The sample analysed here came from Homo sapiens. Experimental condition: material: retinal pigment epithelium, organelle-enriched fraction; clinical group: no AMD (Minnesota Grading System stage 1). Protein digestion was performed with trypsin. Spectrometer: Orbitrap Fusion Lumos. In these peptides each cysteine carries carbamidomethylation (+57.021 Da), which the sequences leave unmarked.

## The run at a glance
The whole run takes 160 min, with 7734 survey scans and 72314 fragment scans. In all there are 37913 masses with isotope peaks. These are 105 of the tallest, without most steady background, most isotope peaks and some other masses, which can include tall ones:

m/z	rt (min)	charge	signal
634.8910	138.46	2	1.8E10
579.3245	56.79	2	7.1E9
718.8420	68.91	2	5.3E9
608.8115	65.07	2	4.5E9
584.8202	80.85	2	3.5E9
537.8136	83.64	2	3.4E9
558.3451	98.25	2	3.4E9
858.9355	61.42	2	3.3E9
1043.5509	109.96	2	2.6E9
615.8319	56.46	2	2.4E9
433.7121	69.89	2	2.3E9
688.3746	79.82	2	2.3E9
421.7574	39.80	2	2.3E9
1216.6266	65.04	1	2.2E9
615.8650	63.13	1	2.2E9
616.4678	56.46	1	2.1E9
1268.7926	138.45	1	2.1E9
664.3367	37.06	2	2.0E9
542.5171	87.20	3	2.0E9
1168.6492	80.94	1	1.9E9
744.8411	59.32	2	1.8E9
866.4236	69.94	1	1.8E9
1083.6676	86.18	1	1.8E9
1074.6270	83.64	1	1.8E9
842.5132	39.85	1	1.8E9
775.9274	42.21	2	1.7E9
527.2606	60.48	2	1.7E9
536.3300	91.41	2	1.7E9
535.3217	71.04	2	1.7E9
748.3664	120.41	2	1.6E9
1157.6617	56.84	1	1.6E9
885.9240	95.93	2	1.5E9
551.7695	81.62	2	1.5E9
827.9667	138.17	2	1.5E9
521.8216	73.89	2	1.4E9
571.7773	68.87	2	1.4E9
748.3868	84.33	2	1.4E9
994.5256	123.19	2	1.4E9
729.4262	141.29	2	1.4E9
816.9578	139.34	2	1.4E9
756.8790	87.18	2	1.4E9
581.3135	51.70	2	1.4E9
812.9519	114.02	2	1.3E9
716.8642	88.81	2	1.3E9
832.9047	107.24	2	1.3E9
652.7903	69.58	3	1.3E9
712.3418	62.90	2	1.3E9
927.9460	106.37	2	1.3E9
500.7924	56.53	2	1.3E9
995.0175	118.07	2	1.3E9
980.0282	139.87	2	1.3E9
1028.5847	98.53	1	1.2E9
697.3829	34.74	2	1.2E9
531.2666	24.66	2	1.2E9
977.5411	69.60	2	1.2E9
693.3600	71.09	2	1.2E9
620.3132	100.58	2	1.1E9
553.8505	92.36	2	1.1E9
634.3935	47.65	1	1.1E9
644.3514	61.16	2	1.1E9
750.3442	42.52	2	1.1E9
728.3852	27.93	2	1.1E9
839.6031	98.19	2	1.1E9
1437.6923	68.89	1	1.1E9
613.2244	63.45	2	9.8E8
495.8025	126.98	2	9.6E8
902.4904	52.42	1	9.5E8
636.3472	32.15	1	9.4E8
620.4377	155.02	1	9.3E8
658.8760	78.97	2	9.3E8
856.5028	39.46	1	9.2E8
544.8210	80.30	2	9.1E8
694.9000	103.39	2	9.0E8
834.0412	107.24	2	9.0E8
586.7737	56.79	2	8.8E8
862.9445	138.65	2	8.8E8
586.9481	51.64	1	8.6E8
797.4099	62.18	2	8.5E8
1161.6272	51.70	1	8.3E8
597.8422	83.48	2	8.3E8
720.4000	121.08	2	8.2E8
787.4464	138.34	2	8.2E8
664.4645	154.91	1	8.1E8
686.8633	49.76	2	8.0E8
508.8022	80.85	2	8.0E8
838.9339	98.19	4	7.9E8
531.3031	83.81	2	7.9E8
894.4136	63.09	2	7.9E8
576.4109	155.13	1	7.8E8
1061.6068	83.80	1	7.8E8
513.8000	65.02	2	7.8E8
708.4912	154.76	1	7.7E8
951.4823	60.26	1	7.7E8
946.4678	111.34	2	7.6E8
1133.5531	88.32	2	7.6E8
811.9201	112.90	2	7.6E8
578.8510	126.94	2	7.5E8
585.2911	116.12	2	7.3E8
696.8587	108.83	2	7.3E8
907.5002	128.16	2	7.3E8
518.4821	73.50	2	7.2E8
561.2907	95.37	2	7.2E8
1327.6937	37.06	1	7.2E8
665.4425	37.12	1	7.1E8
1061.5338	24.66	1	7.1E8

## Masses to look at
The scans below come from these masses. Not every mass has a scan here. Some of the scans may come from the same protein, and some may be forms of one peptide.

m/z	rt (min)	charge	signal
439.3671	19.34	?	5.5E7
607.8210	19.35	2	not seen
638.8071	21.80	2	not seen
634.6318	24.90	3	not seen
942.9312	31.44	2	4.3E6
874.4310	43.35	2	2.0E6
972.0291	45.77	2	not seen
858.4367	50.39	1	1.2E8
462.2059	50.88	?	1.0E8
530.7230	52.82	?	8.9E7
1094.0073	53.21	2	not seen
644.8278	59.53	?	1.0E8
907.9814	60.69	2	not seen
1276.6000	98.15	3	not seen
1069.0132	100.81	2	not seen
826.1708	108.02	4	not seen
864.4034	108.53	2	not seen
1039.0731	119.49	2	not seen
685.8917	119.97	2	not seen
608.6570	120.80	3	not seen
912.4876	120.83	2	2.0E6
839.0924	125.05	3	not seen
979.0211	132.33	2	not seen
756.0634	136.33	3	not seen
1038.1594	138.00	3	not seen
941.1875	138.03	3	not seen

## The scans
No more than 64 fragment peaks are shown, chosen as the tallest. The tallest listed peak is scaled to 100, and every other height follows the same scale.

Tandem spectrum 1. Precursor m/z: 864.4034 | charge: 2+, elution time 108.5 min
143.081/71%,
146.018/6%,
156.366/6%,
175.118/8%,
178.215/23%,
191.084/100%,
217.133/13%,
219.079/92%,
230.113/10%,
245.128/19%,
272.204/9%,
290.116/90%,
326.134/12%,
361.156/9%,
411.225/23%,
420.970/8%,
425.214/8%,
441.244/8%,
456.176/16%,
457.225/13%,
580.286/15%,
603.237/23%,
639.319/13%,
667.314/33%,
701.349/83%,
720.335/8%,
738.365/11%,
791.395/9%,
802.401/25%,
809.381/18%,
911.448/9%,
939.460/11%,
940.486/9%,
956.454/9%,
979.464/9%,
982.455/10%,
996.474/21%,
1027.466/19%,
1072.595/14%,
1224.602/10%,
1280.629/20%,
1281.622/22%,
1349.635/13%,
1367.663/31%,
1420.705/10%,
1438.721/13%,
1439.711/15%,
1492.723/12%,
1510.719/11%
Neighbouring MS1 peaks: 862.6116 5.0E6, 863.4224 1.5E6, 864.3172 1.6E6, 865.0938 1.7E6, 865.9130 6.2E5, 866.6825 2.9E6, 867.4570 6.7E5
Best hit: SMAASGNLGHTPFVD[Dehydrated]EL (likely); else SMAASGNLGHTPFVDE[Dehydrated]L (long shot)
Same sequence; the site is what is uncertain.
Source protein: Cytochrome b-c1 complex subunit 2, mitochondrial (UQCRC2, P22695)
Identified fragments (best match): 191.084: a2 | 219.079: b2 | 290.116: b3 | 701.349: y6 | 143.081: int AA | 1367.663: y13 | 802.401: y7 | 1281.622: y12 iso1 | 996.474: y9 | 1280.629: y12 | 1027.466: b11 | 245.128: int PF | 457.225: y4 | 1349.635: y13-H2O | 1438.721: y14 | 217.133: int PF-CO | 326.134: int VD[Dehydrated]E | 1492.723: y15-NH3 | 939.460: y8 | 230.113: int AAS | 1420.705: y14-H2O | 361.156: b4

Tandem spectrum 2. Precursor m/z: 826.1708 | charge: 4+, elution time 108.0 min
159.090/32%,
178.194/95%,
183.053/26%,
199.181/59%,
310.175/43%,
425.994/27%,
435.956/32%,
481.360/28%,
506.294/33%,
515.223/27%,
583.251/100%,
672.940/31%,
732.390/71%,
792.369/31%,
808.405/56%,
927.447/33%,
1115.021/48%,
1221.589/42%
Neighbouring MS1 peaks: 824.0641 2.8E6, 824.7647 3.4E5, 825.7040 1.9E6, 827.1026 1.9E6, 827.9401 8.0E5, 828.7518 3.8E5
Best hit: AQGHGAKGDNVYEFHLEFLDLVKPEPVYK with an M+1 precursor (toss-up)
Source protein: Very-long-chain (3R)-3-hydroxyacyl-CoA dehydratase 3 (HACD3, Q9P035), if the peptide is right
Identified fragments: 732.390: y6 | 1115.021: b20^2 | 310.175: y2 | 506.294: y4

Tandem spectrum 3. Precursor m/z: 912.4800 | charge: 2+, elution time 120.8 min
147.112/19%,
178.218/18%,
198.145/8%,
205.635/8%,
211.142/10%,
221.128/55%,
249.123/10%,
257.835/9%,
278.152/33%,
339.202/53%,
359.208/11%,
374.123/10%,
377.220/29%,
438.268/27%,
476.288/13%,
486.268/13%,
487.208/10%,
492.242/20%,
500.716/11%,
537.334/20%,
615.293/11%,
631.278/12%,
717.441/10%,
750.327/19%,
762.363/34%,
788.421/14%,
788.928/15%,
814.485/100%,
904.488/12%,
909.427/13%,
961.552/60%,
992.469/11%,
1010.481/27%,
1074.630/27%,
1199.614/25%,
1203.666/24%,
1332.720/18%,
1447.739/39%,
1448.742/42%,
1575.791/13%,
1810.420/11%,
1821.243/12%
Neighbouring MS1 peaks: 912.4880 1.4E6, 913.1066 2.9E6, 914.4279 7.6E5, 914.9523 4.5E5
Best hit: TFKDEELFPLQVVMK (near certain)
Source protein: WASH complex subunit 4 (WASHC4, Q2M389)
Identified fragments: 814.485: y7 | 961.552: y8 | 221.128: a2 | 339.202: int PLQ | 1448.742: b12 iso1 | 1447.739: b12 | 278.152: y2 | 377.220: b3 | 438.268: int PLQV | 1074.630: y9 | 1010.481: b8 | 1203.666: y10 | 537.334: int PLQVV | 492.242: b4 | 147.112: y1 | 750.327: b6 | 1332.720: y11 | 788.928: y13^2 iso1 | 788.421: y13^2 | 486.268: int FPLQ | 476.288: y4 | 992.469: b8-H2O | 359.208: b3-H2O | 211.142: int PL | 717.441: y6 | 249.123: b2

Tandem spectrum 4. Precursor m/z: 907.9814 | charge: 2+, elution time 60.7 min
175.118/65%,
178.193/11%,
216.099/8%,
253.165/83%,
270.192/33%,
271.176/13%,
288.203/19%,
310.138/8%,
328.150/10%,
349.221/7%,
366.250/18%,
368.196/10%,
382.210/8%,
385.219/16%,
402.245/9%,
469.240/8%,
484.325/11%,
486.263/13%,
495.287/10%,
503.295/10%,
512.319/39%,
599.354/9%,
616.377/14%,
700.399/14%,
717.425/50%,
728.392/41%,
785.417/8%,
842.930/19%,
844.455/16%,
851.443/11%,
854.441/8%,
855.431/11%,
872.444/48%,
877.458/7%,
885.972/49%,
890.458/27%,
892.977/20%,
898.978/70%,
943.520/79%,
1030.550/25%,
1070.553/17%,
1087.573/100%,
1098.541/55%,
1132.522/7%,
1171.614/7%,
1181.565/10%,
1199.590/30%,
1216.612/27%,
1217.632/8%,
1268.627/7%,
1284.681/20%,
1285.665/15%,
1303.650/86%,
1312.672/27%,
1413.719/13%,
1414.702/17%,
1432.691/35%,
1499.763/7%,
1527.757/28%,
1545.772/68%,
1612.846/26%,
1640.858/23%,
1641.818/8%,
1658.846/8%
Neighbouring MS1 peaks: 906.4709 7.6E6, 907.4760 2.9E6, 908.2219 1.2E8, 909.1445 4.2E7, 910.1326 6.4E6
Best hit: LRLESEGSPETLTNLR (near certain)
Source protein: Very-long-chain (3R)-3-hydroxyacyl-CoA dehydratase 3 (HACD3, Q9P035)
Identified fragments: 1087.573: y10 | 1303.650: y12 | 253.165: b2-NH3 | 943.520: y8 | 898.978: precursor-H2O^2 | 1545.772: y14 | 175.118: y1 | 1098.541: b10 | 717.425: y6 | 872.444: b8 | 728.392: b6 | 512.319: b4 | 1432.691: y13 | 270.192: b2 | 1199.590: b11 | 1527.757: b14 | 1216.612: y11 | 1312.672: b12 | 1612.846: a15 | 1030.550: y9 | 1640.858: b15 | 1284.681: a12 | 842.930: y15-NH3^2 | 288.203: y2 | 366.250: b3-NH3 | 1070.553: y10-NH3 | 844.455: a8 | 385.219: y3-NH3 | 616.377: y5 | 700.399: y6-NH3 | 1413.719: b13 | 486.263: y4-NH3 | 271.176: y2-NH3 | 851.443: y15^2 | 484.325: a4 | 503.295: y4 | 495.287: b4-NH3 | 328.150: int PET | 402.245: y3 | 599.354: b5 | 216.099: int TN | 854.441: b8-H2O | 785.417: b7 | 310.138: int PET-H2O | 1499.763: a14

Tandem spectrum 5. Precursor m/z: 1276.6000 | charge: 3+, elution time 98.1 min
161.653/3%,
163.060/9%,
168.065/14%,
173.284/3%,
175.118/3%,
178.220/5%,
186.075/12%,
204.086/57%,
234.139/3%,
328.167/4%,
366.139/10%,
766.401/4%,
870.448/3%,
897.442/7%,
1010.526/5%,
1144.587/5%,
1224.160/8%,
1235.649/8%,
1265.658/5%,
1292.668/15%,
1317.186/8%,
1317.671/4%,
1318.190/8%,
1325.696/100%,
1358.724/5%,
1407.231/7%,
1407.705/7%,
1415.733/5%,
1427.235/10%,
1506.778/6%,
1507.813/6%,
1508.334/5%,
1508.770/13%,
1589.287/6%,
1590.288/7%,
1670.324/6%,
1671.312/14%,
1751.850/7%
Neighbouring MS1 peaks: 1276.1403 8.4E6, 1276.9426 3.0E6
Best hit: unassigned

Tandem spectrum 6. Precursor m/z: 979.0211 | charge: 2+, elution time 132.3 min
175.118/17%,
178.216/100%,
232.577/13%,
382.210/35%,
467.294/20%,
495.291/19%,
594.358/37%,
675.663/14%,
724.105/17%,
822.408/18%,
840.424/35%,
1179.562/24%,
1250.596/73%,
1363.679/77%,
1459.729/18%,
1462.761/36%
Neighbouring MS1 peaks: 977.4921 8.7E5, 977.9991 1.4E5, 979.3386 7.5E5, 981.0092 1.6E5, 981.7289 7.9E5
Best hit: LPNGLVIAS[Formyl]LENYSPVSR (long shot)
Source protein: Cytochrome b-c1 complex subunit 2, mitochondrial (UQCRC2, P22695), if the peptide is right
Identified fragments: 1363.679: y12 | 1250.596: y11 | 594.358: b6 | 1462.761: y13 | 382.210: b4 | 1179.562: y10 | 467.294: a5 | 495.291: b5 | 822.408: y7 | 175.118: y1

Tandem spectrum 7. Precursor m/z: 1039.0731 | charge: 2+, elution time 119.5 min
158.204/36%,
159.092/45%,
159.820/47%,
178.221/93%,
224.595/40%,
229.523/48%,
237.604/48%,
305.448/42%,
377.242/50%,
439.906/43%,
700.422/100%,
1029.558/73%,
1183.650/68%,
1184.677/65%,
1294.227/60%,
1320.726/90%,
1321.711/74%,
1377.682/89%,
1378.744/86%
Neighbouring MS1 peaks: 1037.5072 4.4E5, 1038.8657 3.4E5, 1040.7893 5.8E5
Best hit: LSWASLVHGGGALQPIETLK (toss-up)
Source protein: Protein hinderin (KIAA1328, Q86T90), if the peptide is right
Identified fragments: 700.422: y6 | 1320.726: y13 | 1183.650: y12 | 159.092: imm. W

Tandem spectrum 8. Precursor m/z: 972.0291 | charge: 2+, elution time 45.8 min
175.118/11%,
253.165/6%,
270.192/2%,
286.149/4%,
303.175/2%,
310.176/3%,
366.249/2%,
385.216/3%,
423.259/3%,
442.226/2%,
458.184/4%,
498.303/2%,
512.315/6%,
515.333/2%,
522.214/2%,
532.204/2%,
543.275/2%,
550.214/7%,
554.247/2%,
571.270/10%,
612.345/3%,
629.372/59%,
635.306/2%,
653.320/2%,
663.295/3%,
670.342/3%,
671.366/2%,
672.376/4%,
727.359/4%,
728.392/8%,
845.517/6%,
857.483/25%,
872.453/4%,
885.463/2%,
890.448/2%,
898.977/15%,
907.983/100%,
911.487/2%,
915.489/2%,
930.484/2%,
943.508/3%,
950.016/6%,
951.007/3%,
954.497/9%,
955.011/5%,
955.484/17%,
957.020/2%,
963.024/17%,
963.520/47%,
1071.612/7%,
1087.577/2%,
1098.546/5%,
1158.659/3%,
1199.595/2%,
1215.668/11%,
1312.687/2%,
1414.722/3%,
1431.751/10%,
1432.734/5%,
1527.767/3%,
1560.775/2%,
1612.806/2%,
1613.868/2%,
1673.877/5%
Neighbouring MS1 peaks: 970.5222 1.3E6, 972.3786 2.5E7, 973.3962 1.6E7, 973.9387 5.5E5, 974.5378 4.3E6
Compared with scan 4, this peptide measures about 128.10 Da heavier. Recurring here: that scan's b2, b4, b6, b8, b10, b11, b12 and b14. Moved by the same mass: that scan's y6 to 845.517 (y7 here), y8 to 1071.612 (y9 here), y9 to 1158.659 (y10 here), y10 to 1215.668 (y11 here), y12 to 1431.751 (y13 here).
Best hit: LRLESEGSPETLTNLRK (near certain)
Source protein: Very-long-chain (3R)-3-hydroxyacyl-CoA dehydratase 3 (HACD3, Q9P035)
Identified fragments: 963.520: precursor-NH3^2 | 963.024: precursor-H2O^2 | 898.977: b16^2 | 1215.668: y11 | 1431.751: y13 | 728.392: b6 | 1071.612: y9 | 512.315: b4 | 845.517: y7 | 253.165: b2-NH3 | 1098.546: b10 | 1673.877: y15 | 872.453: b8 | 1527.767: b14 | 1414.722: y13-NH3 | 1158.659: y10 | 915.489: y16^2 | 1312.687: b12 | 366.249: b3-NH3 | 1199.595: b11 | 890.448: b16-NH3^2 | 1560.775: y14 | 270.192: b2

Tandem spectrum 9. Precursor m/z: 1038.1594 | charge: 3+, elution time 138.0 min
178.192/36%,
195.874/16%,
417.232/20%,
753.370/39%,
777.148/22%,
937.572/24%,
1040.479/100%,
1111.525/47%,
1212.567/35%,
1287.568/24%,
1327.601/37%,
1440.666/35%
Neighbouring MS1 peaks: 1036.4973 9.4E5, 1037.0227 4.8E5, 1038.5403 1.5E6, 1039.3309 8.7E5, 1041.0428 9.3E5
Best hit: KQVEVDAQQCMLEILDTAGTEQFTAMR (toss-up)
Source protein: Ras-related protein Rap-1b (RAP1B, P61224), if the peptide is right
Identified fragments: 1040.479: y9 | 1111.525: y10 | 753.370: y6 | 1327.601: y12 | 1440.666: y13 | 1212.567: y11

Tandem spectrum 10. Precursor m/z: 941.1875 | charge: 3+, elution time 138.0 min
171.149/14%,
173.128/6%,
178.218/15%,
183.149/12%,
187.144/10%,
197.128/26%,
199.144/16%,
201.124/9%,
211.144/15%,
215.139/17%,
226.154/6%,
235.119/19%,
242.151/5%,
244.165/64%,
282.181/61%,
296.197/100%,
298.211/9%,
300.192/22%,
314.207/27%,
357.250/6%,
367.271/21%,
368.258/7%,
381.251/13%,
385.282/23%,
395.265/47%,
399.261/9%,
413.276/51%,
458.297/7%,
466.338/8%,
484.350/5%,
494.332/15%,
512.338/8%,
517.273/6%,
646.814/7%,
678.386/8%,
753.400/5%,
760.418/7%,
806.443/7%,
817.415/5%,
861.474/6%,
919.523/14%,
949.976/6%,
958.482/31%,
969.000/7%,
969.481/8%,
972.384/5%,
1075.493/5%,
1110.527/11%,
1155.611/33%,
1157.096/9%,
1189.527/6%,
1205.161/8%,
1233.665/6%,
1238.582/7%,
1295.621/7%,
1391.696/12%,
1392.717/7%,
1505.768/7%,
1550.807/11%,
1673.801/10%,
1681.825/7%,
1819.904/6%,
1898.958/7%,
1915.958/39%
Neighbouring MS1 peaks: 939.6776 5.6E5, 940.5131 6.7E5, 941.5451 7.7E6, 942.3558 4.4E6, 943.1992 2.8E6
Best hit: LTVVVPLAIPHMTSENTVLQGYTIPK (near certain)
Source protein: Cytochrome P450 2U1 (CYP2U1, Q7Z449)
Identified fragments: 296.197: b3-H2O | 244.165: y2 | 282.181: int PLA | 413.276: b4 | 395.265: b4-H2O | 1915.958: y17 | 1155.611: y21^2 | 958.482: y17^2 | 314.207: b3 | 197.128: b2-H2O | 385.282: a4 | 300.192: int TVV | 235.119: int PH | 215.139: b2 | 199.144: int VV | 211.144: int PL | 494.332: b5-H2O | 171.149: int VV-CO | 919.523: y8 | 381.251: int VPLA | 183.149: int PL-CO | 1550.807: y14 | 187.144: a2 | 201.124: int TV | 399.261: int TVVV | 298.211: int VVV | 678.386: y6 | 458.297: y4 | 806.443: y7 | 226.154: y2-H2O | 173.128: int TV-CO | 949.976: y17-NH3^2 | 357.250: y3 | 242.151: int LQ

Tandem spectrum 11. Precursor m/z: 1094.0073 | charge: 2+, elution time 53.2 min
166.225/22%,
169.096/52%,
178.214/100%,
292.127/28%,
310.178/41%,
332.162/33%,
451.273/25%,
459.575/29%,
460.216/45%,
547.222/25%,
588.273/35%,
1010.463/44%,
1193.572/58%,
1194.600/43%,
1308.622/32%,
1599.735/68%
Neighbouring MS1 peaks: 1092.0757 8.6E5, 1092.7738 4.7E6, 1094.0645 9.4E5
Best hit: PAYQQYQDAANNLREDYK (very likely)
Source protein: Protein disulfide-isomerase A4 (PDIA4, P13667)
Identified fragments: 1599.735: y13 | 1193.572: y10 | 169.096: b2 | 460.216: b4 | 310.178: y2 | 588.273: b5 | 332.162: b3 | 1308.622: y11 | 292.127: int YQ

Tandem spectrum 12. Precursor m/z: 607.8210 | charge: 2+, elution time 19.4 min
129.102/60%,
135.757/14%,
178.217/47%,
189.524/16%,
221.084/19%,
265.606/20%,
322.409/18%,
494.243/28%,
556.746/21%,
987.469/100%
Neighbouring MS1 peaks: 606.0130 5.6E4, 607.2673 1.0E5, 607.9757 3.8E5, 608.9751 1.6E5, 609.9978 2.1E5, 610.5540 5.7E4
Best hit: KVLEATGPGGSQA (toss-up)
Source protein: Centrosomal protein of 131 kDa (CEP131, Q9UPN4), if the peptide is right
Identified fragments: 987.469: y11

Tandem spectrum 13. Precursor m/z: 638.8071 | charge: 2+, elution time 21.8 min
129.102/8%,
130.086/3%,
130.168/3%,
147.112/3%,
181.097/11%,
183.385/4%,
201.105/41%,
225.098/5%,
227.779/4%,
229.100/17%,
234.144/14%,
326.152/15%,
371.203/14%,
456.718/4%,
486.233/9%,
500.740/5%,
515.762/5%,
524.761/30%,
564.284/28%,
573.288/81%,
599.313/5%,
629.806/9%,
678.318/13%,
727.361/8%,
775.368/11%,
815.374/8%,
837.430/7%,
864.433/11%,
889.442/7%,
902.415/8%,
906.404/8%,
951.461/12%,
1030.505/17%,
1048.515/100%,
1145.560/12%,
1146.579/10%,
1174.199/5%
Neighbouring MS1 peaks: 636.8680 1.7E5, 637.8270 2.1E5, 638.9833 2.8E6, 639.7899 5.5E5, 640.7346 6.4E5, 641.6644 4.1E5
Best hit: MPPSHQLDHSK (near certain)
Source protein: Rho GTPase-activating protein 1 (ARHGAP1, Q07960)
Identified fragments: 1048.515: y9 | 573.288: y10^2 | 201.105: a2 | 524.761: y9^2 | 564.284: y10-H2O^2 | 1030.505: y9-H2O | 229.100: b2 | 326.152: b3 | 234.144: y2 | 371.203: y3 | 678.318: int PSHQLD | 951.461: y8 | 1145.560: y10 | 864.433: y7 | 629.806: precursor-H2O^2 | 486.233: y4 | 906.404: b8 | 727.361: y6 | 129.102: y1-H2O | 515.762: y9-H2O^2 | 225.098: int SH | 599.313: y5 | 130.086: y1-NH3 | 147.112: y1

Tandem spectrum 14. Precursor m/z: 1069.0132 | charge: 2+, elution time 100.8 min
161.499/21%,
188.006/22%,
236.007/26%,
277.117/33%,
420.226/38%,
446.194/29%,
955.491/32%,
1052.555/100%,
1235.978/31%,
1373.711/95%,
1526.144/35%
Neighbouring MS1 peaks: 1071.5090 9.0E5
Best hit: FEDGVTNPSHPFAFGICIK with an M+1 precursor (very likely)
Source protein: Intermembrane lipid transfer protein VPS13D (VPS13D, Q5THJ4)
Identified fragments: 1052.555: y9 | 420.226: y3 | 277.117: b2

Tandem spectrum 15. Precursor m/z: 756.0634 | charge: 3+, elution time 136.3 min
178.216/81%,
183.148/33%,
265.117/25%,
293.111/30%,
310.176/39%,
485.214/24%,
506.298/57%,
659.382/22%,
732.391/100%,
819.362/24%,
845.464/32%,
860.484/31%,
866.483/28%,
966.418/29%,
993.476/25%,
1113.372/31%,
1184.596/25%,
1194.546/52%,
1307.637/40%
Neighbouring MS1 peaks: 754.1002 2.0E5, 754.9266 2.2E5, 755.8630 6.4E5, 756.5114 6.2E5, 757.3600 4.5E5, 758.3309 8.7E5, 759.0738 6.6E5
Best hit: YEFHLEFLDLVKPEPVYK (near certain)
Source protein: Very-long-chain (3R)-3-hydroxyacyl-CoA dehydratase 3 (HACD3, Q9P035)
Identified fragments: 732.391: y6 | 506.298: y4 | 1194.546: b9 | 1307.637: b10 | 310.176: y2 | 845.464: y14^2 | 860.484: y7 | 293.111: b2 | 966.418: b7 | 265.117: a2 | 819.362: b6

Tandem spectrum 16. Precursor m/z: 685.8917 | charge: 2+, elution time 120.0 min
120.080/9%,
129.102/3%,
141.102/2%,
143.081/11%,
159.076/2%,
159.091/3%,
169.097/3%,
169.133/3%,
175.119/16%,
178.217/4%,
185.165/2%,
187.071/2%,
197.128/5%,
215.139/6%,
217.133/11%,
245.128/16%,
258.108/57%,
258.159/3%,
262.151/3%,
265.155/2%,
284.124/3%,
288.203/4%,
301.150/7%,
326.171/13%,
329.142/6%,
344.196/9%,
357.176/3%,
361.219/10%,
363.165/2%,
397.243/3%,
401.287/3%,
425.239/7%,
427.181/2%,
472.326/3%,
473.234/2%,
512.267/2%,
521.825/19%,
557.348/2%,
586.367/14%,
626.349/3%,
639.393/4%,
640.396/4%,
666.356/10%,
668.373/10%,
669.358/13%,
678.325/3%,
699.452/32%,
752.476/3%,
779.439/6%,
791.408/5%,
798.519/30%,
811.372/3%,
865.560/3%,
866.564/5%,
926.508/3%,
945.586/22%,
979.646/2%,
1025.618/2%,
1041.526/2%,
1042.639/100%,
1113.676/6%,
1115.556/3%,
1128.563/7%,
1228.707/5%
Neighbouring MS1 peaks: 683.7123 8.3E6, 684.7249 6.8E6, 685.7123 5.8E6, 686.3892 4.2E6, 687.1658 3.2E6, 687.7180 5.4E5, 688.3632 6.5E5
Best hit: AADAPFVINAIIR (near certain)
Source protein: Transmembrane protein 231 (TMEM231, Q9H6L2)
Identified fragments: 1042.639: y9 | 258.108: b3 | 699.452: y6 | 798.519: y7 | 945.586: y8 | 521.825: y9^2 | 175.119: y1 | 245.128: int PF | 586.367: y5 | 143.081: b2 | 217.133: int PF-CO | 344.196: int PFV | 120.080: imm. F | 301.150: a4 | 329.142: b4 | 1113.676: y10 | 1228.707: y11 | 288.203: y2 | 284.124: int DAP | 169.097: int AP | 472.326: y4 | 401.287: y3 | 159.076: int AD-CO | 1025.618: y9-NH3 | 187.071: int AD | 141.102: int AP-CO
Likely co-fragmented peptide: ELSDFISYLQR (2+, m/z 685.85): 666.356: y5 | 779.439: y6 | 926.508: y7 | 1128.563: y9

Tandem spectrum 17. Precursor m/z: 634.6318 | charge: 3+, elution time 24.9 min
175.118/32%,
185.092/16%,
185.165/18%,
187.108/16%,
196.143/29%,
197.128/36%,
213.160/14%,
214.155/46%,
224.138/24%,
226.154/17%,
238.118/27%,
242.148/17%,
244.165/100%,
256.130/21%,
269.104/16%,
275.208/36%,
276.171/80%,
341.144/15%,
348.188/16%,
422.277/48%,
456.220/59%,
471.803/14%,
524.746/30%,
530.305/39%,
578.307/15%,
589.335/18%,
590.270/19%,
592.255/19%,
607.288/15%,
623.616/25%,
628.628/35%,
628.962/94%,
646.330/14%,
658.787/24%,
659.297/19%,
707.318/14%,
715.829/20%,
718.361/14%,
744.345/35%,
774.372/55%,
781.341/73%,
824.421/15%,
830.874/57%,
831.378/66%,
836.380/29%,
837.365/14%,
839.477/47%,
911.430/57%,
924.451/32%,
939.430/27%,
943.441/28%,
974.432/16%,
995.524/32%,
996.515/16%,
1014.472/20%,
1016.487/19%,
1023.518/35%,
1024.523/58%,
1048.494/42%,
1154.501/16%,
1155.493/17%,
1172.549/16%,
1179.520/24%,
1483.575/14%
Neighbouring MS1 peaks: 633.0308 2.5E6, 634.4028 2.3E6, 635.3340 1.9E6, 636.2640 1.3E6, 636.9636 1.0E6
Best hit: QLVMNHMHHEDQQVR (near certain)
Source protein: V-type proton ATPase subunit H (ATP6V1H, Q9UI12)
Identified fragments: 628.962: precursor-NH3^3 | 781.341: y12^2 | 831.378: y13^2 iso1 | 456.220: y7^2 | 830.874: y13^2 | 911.430: y7 | 774.372: y6 | 214.155: a2 | 1048.494: y8 | 530.305: y4 | 628.628: precursor-H2O^3 | 175.118: y1 | 524.746: y8^2 | 836.380: b7-H2O | 224.138: b2-H2O | 1179.520: y9 | 658.787: y10^2 | 715.829: y11^2 | 590.270: y9^2 | 185.165: int LV-CO | 242.148: b2 | 974.432: b8-NH3 | 269.104: int HM | 837.365: b7-NH3 | 707.318: y11-NH3^2 | 213.160: int LV

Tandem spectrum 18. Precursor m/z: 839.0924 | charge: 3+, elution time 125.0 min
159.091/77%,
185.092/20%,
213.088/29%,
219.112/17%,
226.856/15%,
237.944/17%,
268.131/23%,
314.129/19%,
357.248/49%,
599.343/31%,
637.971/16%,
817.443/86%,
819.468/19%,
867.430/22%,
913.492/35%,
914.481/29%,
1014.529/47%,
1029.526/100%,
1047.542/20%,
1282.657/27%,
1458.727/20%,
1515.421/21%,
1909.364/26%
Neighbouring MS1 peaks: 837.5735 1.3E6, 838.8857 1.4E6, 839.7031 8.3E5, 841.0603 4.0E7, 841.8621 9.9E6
Best hit: not identified

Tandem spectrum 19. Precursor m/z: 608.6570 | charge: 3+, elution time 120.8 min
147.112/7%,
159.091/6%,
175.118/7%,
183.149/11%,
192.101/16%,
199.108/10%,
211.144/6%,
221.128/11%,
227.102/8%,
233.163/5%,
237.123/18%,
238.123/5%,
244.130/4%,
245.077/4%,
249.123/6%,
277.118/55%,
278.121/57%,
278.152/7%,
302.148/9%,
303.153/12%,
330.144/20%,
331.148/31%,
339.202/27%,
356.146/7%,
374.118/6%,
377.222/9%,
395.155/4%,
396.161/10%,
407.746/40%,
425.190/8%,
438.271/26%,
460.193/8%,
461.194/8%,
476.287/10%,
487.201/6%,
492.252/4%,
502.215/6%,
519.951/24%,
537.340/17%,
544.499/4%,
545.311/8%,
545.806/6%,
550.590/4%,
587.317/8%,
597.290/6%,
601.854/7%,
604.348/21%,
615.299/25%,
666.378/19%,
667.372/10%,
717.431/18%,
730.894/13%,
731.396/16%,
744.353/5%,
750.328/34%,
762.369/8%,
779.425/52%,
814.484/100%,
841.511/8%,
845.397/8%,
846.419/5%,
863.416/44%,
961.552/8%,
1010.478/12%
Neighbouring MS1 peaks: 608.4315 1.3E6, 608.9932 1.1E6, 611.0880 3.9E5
The same neutral mass as scan 3, in a different charge state and at about the same time. Shared peaks include scan 3's b6, b8, y1, y2, y4, y6, y7 and y8.
Best hit: TFKDEELFPLQVVMK (near certain)
Source protein: WASH complex subunit 4 (WASHC4, Q2M389)
Identified fragments: 814.484: y7 | 779.425: y13-H2O^2 | 863.416: b7 | 407.746: y7^2 | 750.328: b6 | 339.202: int PLQ | 438.271: int PLQV | 604.348: y5 | 717.431: y6 | 537.340: int PLQVV | 1010.478: b8 | 221.128: a2 | 183.149: int PL-CO | 476.287: y4 | 377.222: b3 | 961.552: y8 | 845.397: b7-H2O | 587.317: y5-NH3 | 278.152: y2 | 147.112: y1 | 249.123: b2 | 487.201: int DEEL | 211.144: int PL | 502.215: int KDEE | 374.118: int DEE | 245.077: int DE | 244.130: int KD

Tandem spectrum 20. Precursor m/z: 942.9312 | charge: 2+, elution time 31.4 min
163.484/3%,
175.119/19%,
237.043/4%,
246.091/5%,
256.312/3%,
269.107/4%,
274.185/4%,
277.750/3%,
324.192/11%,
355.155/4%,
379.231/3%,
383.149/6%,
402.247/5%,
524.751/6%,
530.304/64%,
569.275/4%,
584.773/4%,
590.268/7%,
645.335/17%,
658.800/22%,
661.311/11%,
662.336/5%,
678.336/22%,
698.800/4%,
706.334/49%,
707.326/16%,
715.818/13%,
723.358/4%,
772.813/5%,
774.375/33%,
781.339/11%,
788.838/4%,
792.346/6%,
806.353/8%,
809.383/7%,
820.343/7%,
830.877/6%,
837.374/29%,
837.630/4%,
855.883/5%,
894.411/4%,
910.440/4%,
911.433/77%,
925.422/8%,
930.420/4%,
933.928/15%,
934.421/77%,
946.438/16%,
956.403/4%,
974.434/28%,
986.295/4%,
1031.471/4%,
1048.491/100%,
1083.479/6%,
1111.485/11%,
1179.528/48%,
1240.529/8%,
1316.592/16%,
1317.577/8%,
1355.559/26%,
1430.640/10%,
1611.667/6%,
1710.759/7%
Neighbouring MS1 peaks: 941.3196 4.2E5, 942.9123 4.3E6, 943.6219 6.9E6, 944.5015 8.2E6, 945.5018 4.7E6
Relative to scan 17, the neutral mass is about 17.03 Da lighter. Shared peaks include that scan's y8, y8^2, y9, y9^2, y10^2, y11^2, y12^2 and y13^2.
Best hit: [Gln->pyro-Glu]-QLVMNHMHHEDQQVR (near certain)
Source protein: V-type proton ATPase subunit H (ATP6V1H, Q9UI12)
Identified fragments: 1048.491: y8 | 911.433: y7 | 934.421: precursor-NH3^2 | 530.304: y4 | 706.334: b6 | 1179.528: y9 | 774.375: y6 | 837.374: b7 | 974.434: b8 | 1355.559: b11 | 658.800: y10^2 | 678.336: a6 | 175.119: y1 | 645.335: y5 | 1316.592: y10 | 946.438: a8 | 933.928: precursor-H2O^2 | 715.818: y11^2 | 324.192: b3 | 1111.485: b9 | 781.339: y12^2 | 1430.640: y11 | 1240.529: b10 | 806.353: b13^2 | 809.383: a7 | 1710.759: b14 | 820.343: b7-NH3 | 590.268: y9^2 | 524.751: y8^2 | 1611.667: b13 | 830.877: y13^2 | 383.149: int MNH | 246.091: int MN | 855.883: b14^2 | 402.247: y3 | 569.275: b5 | 269.107: int HM | 894.411: y7-NH3 | 274.185: y2 | 1031.471: y8-NH3

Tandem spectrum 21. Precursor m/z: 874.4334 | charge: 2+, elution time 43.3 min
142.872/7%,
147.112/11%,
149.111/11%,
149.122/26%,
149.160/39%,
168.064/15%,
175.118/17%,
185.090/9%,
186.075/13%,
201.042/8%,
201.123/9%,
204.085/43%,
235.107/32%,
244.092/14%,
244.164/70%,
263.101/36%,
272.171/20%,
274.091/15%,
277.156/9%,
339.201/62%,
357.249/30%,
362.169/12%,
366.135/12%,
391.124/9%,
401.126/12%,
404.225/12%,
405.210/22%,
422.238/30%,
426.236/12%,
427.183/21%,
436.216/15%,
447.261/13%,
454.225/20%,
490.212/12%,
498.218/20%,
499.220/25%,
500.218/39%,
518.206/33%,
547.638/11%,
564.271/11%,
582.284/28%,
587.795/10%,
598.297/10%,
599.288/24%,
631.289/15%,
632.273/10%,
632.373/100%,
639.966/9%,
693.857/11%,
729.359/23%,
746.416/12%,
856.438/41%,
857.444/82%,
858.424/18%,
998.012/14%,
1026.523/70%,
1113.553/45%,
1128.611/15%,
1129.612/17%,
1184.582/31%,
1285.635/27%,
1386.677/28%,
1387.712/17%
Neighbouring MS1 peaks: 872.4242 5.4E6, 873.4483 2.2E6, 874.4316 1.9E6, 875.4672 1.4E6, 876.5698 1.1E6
Best hit: DFVTTASPSLQHTTSR (near certain)
Source protein: Protein hinderin (KIAA1328, Q86T90)
Identified fragments: 1026.523: y9 | 1113.553: y10 | 263.101: b2 | 235.107: a2 | 1184.582: y11 | 1386.677: y13 | 1285.635: y12 | 729.359: y6 | 175.118: y1 | 362.169: b3 | 564.271: b5 | 693.857: y13^2

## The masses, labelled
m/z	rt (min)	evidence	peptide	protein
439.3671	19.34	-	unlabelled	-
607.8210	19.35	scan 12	KVLEATGPGGSQA (uncertain)	CEP131, if the peptide is right
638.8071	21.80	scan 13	MPPSHQLDHSK	ARHGAP1
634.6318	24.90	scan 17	QLVMNHMHHEDQQVR	ATP6V1H
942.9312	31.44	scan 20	[Gln->pyro-Glu]-QLVMNHMHHEDQQVR	ATP6V1H
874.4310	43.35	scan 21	DFVTTASPSLQHTTSR	KIAA1328
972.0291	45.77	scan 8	LRLESEGSPETLTNLRK	HACD3
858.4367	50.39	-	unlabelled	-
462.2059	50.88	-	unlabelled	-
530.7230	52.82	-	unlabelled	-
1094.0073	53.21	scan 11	PAYQQYQDAANNLREDYK	PDIA4
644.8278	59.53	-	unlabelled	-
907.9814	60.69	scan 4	LRLESEGSPETLTNLR	HACD3
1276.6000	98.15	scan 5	unlabelled	-
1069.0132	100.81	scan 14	FEDGVTNPSHPFAFGICIK with an M+1 precursor	VPS13D
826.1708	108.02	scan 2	AQGHGAKGDNVYEFHLEFLDLVKPEPVYK with an M+1 precursor (uncertain)	HACD3, if the peptide is right
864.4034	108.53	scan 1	SMAASGNLGHTPFVD[Dehydrated]EL (site uncertain)	UQCRC2
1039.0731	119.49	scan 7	LSWASLVHGGGALQPIETLK (uncertain)	KIAA1328, if the peptide is right
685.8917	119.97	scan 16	AADAPFVINAIIR	TMEM231
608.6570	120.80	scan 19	TFKDEELFPLQVVMK	WASHC4
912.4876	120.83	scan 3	TFKDEELFPLQVVMK	WASHC4
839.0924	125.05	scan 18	unlabelled	-
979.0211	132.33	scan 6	LPNGLVIAS[Formyl]LENYSPVSR (only a guess)	UQCRC2, if the peptide is right
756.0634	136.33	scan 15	YEFHLEFLDLVKPEPVYK	HACD3
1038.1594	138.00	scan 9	KQVEVDAQQCMLEILDTAGTEQFTAMR (uncertain)	RAP1B, if the peptide is right
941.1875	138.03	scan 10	LTVVVPLAIPHMTSENTVLQGYTIPK	CYP2U1

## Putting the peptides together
- Scans 4, 8 and 15: 3 peptides of Very-long-chain (3R)-3-hydroxyacyl-CoA dehydratase 3 (HACD3, Q9P035). These scans cover residues 55-72 and 131-147 of its 362 residues. Scan 2 may belong here too.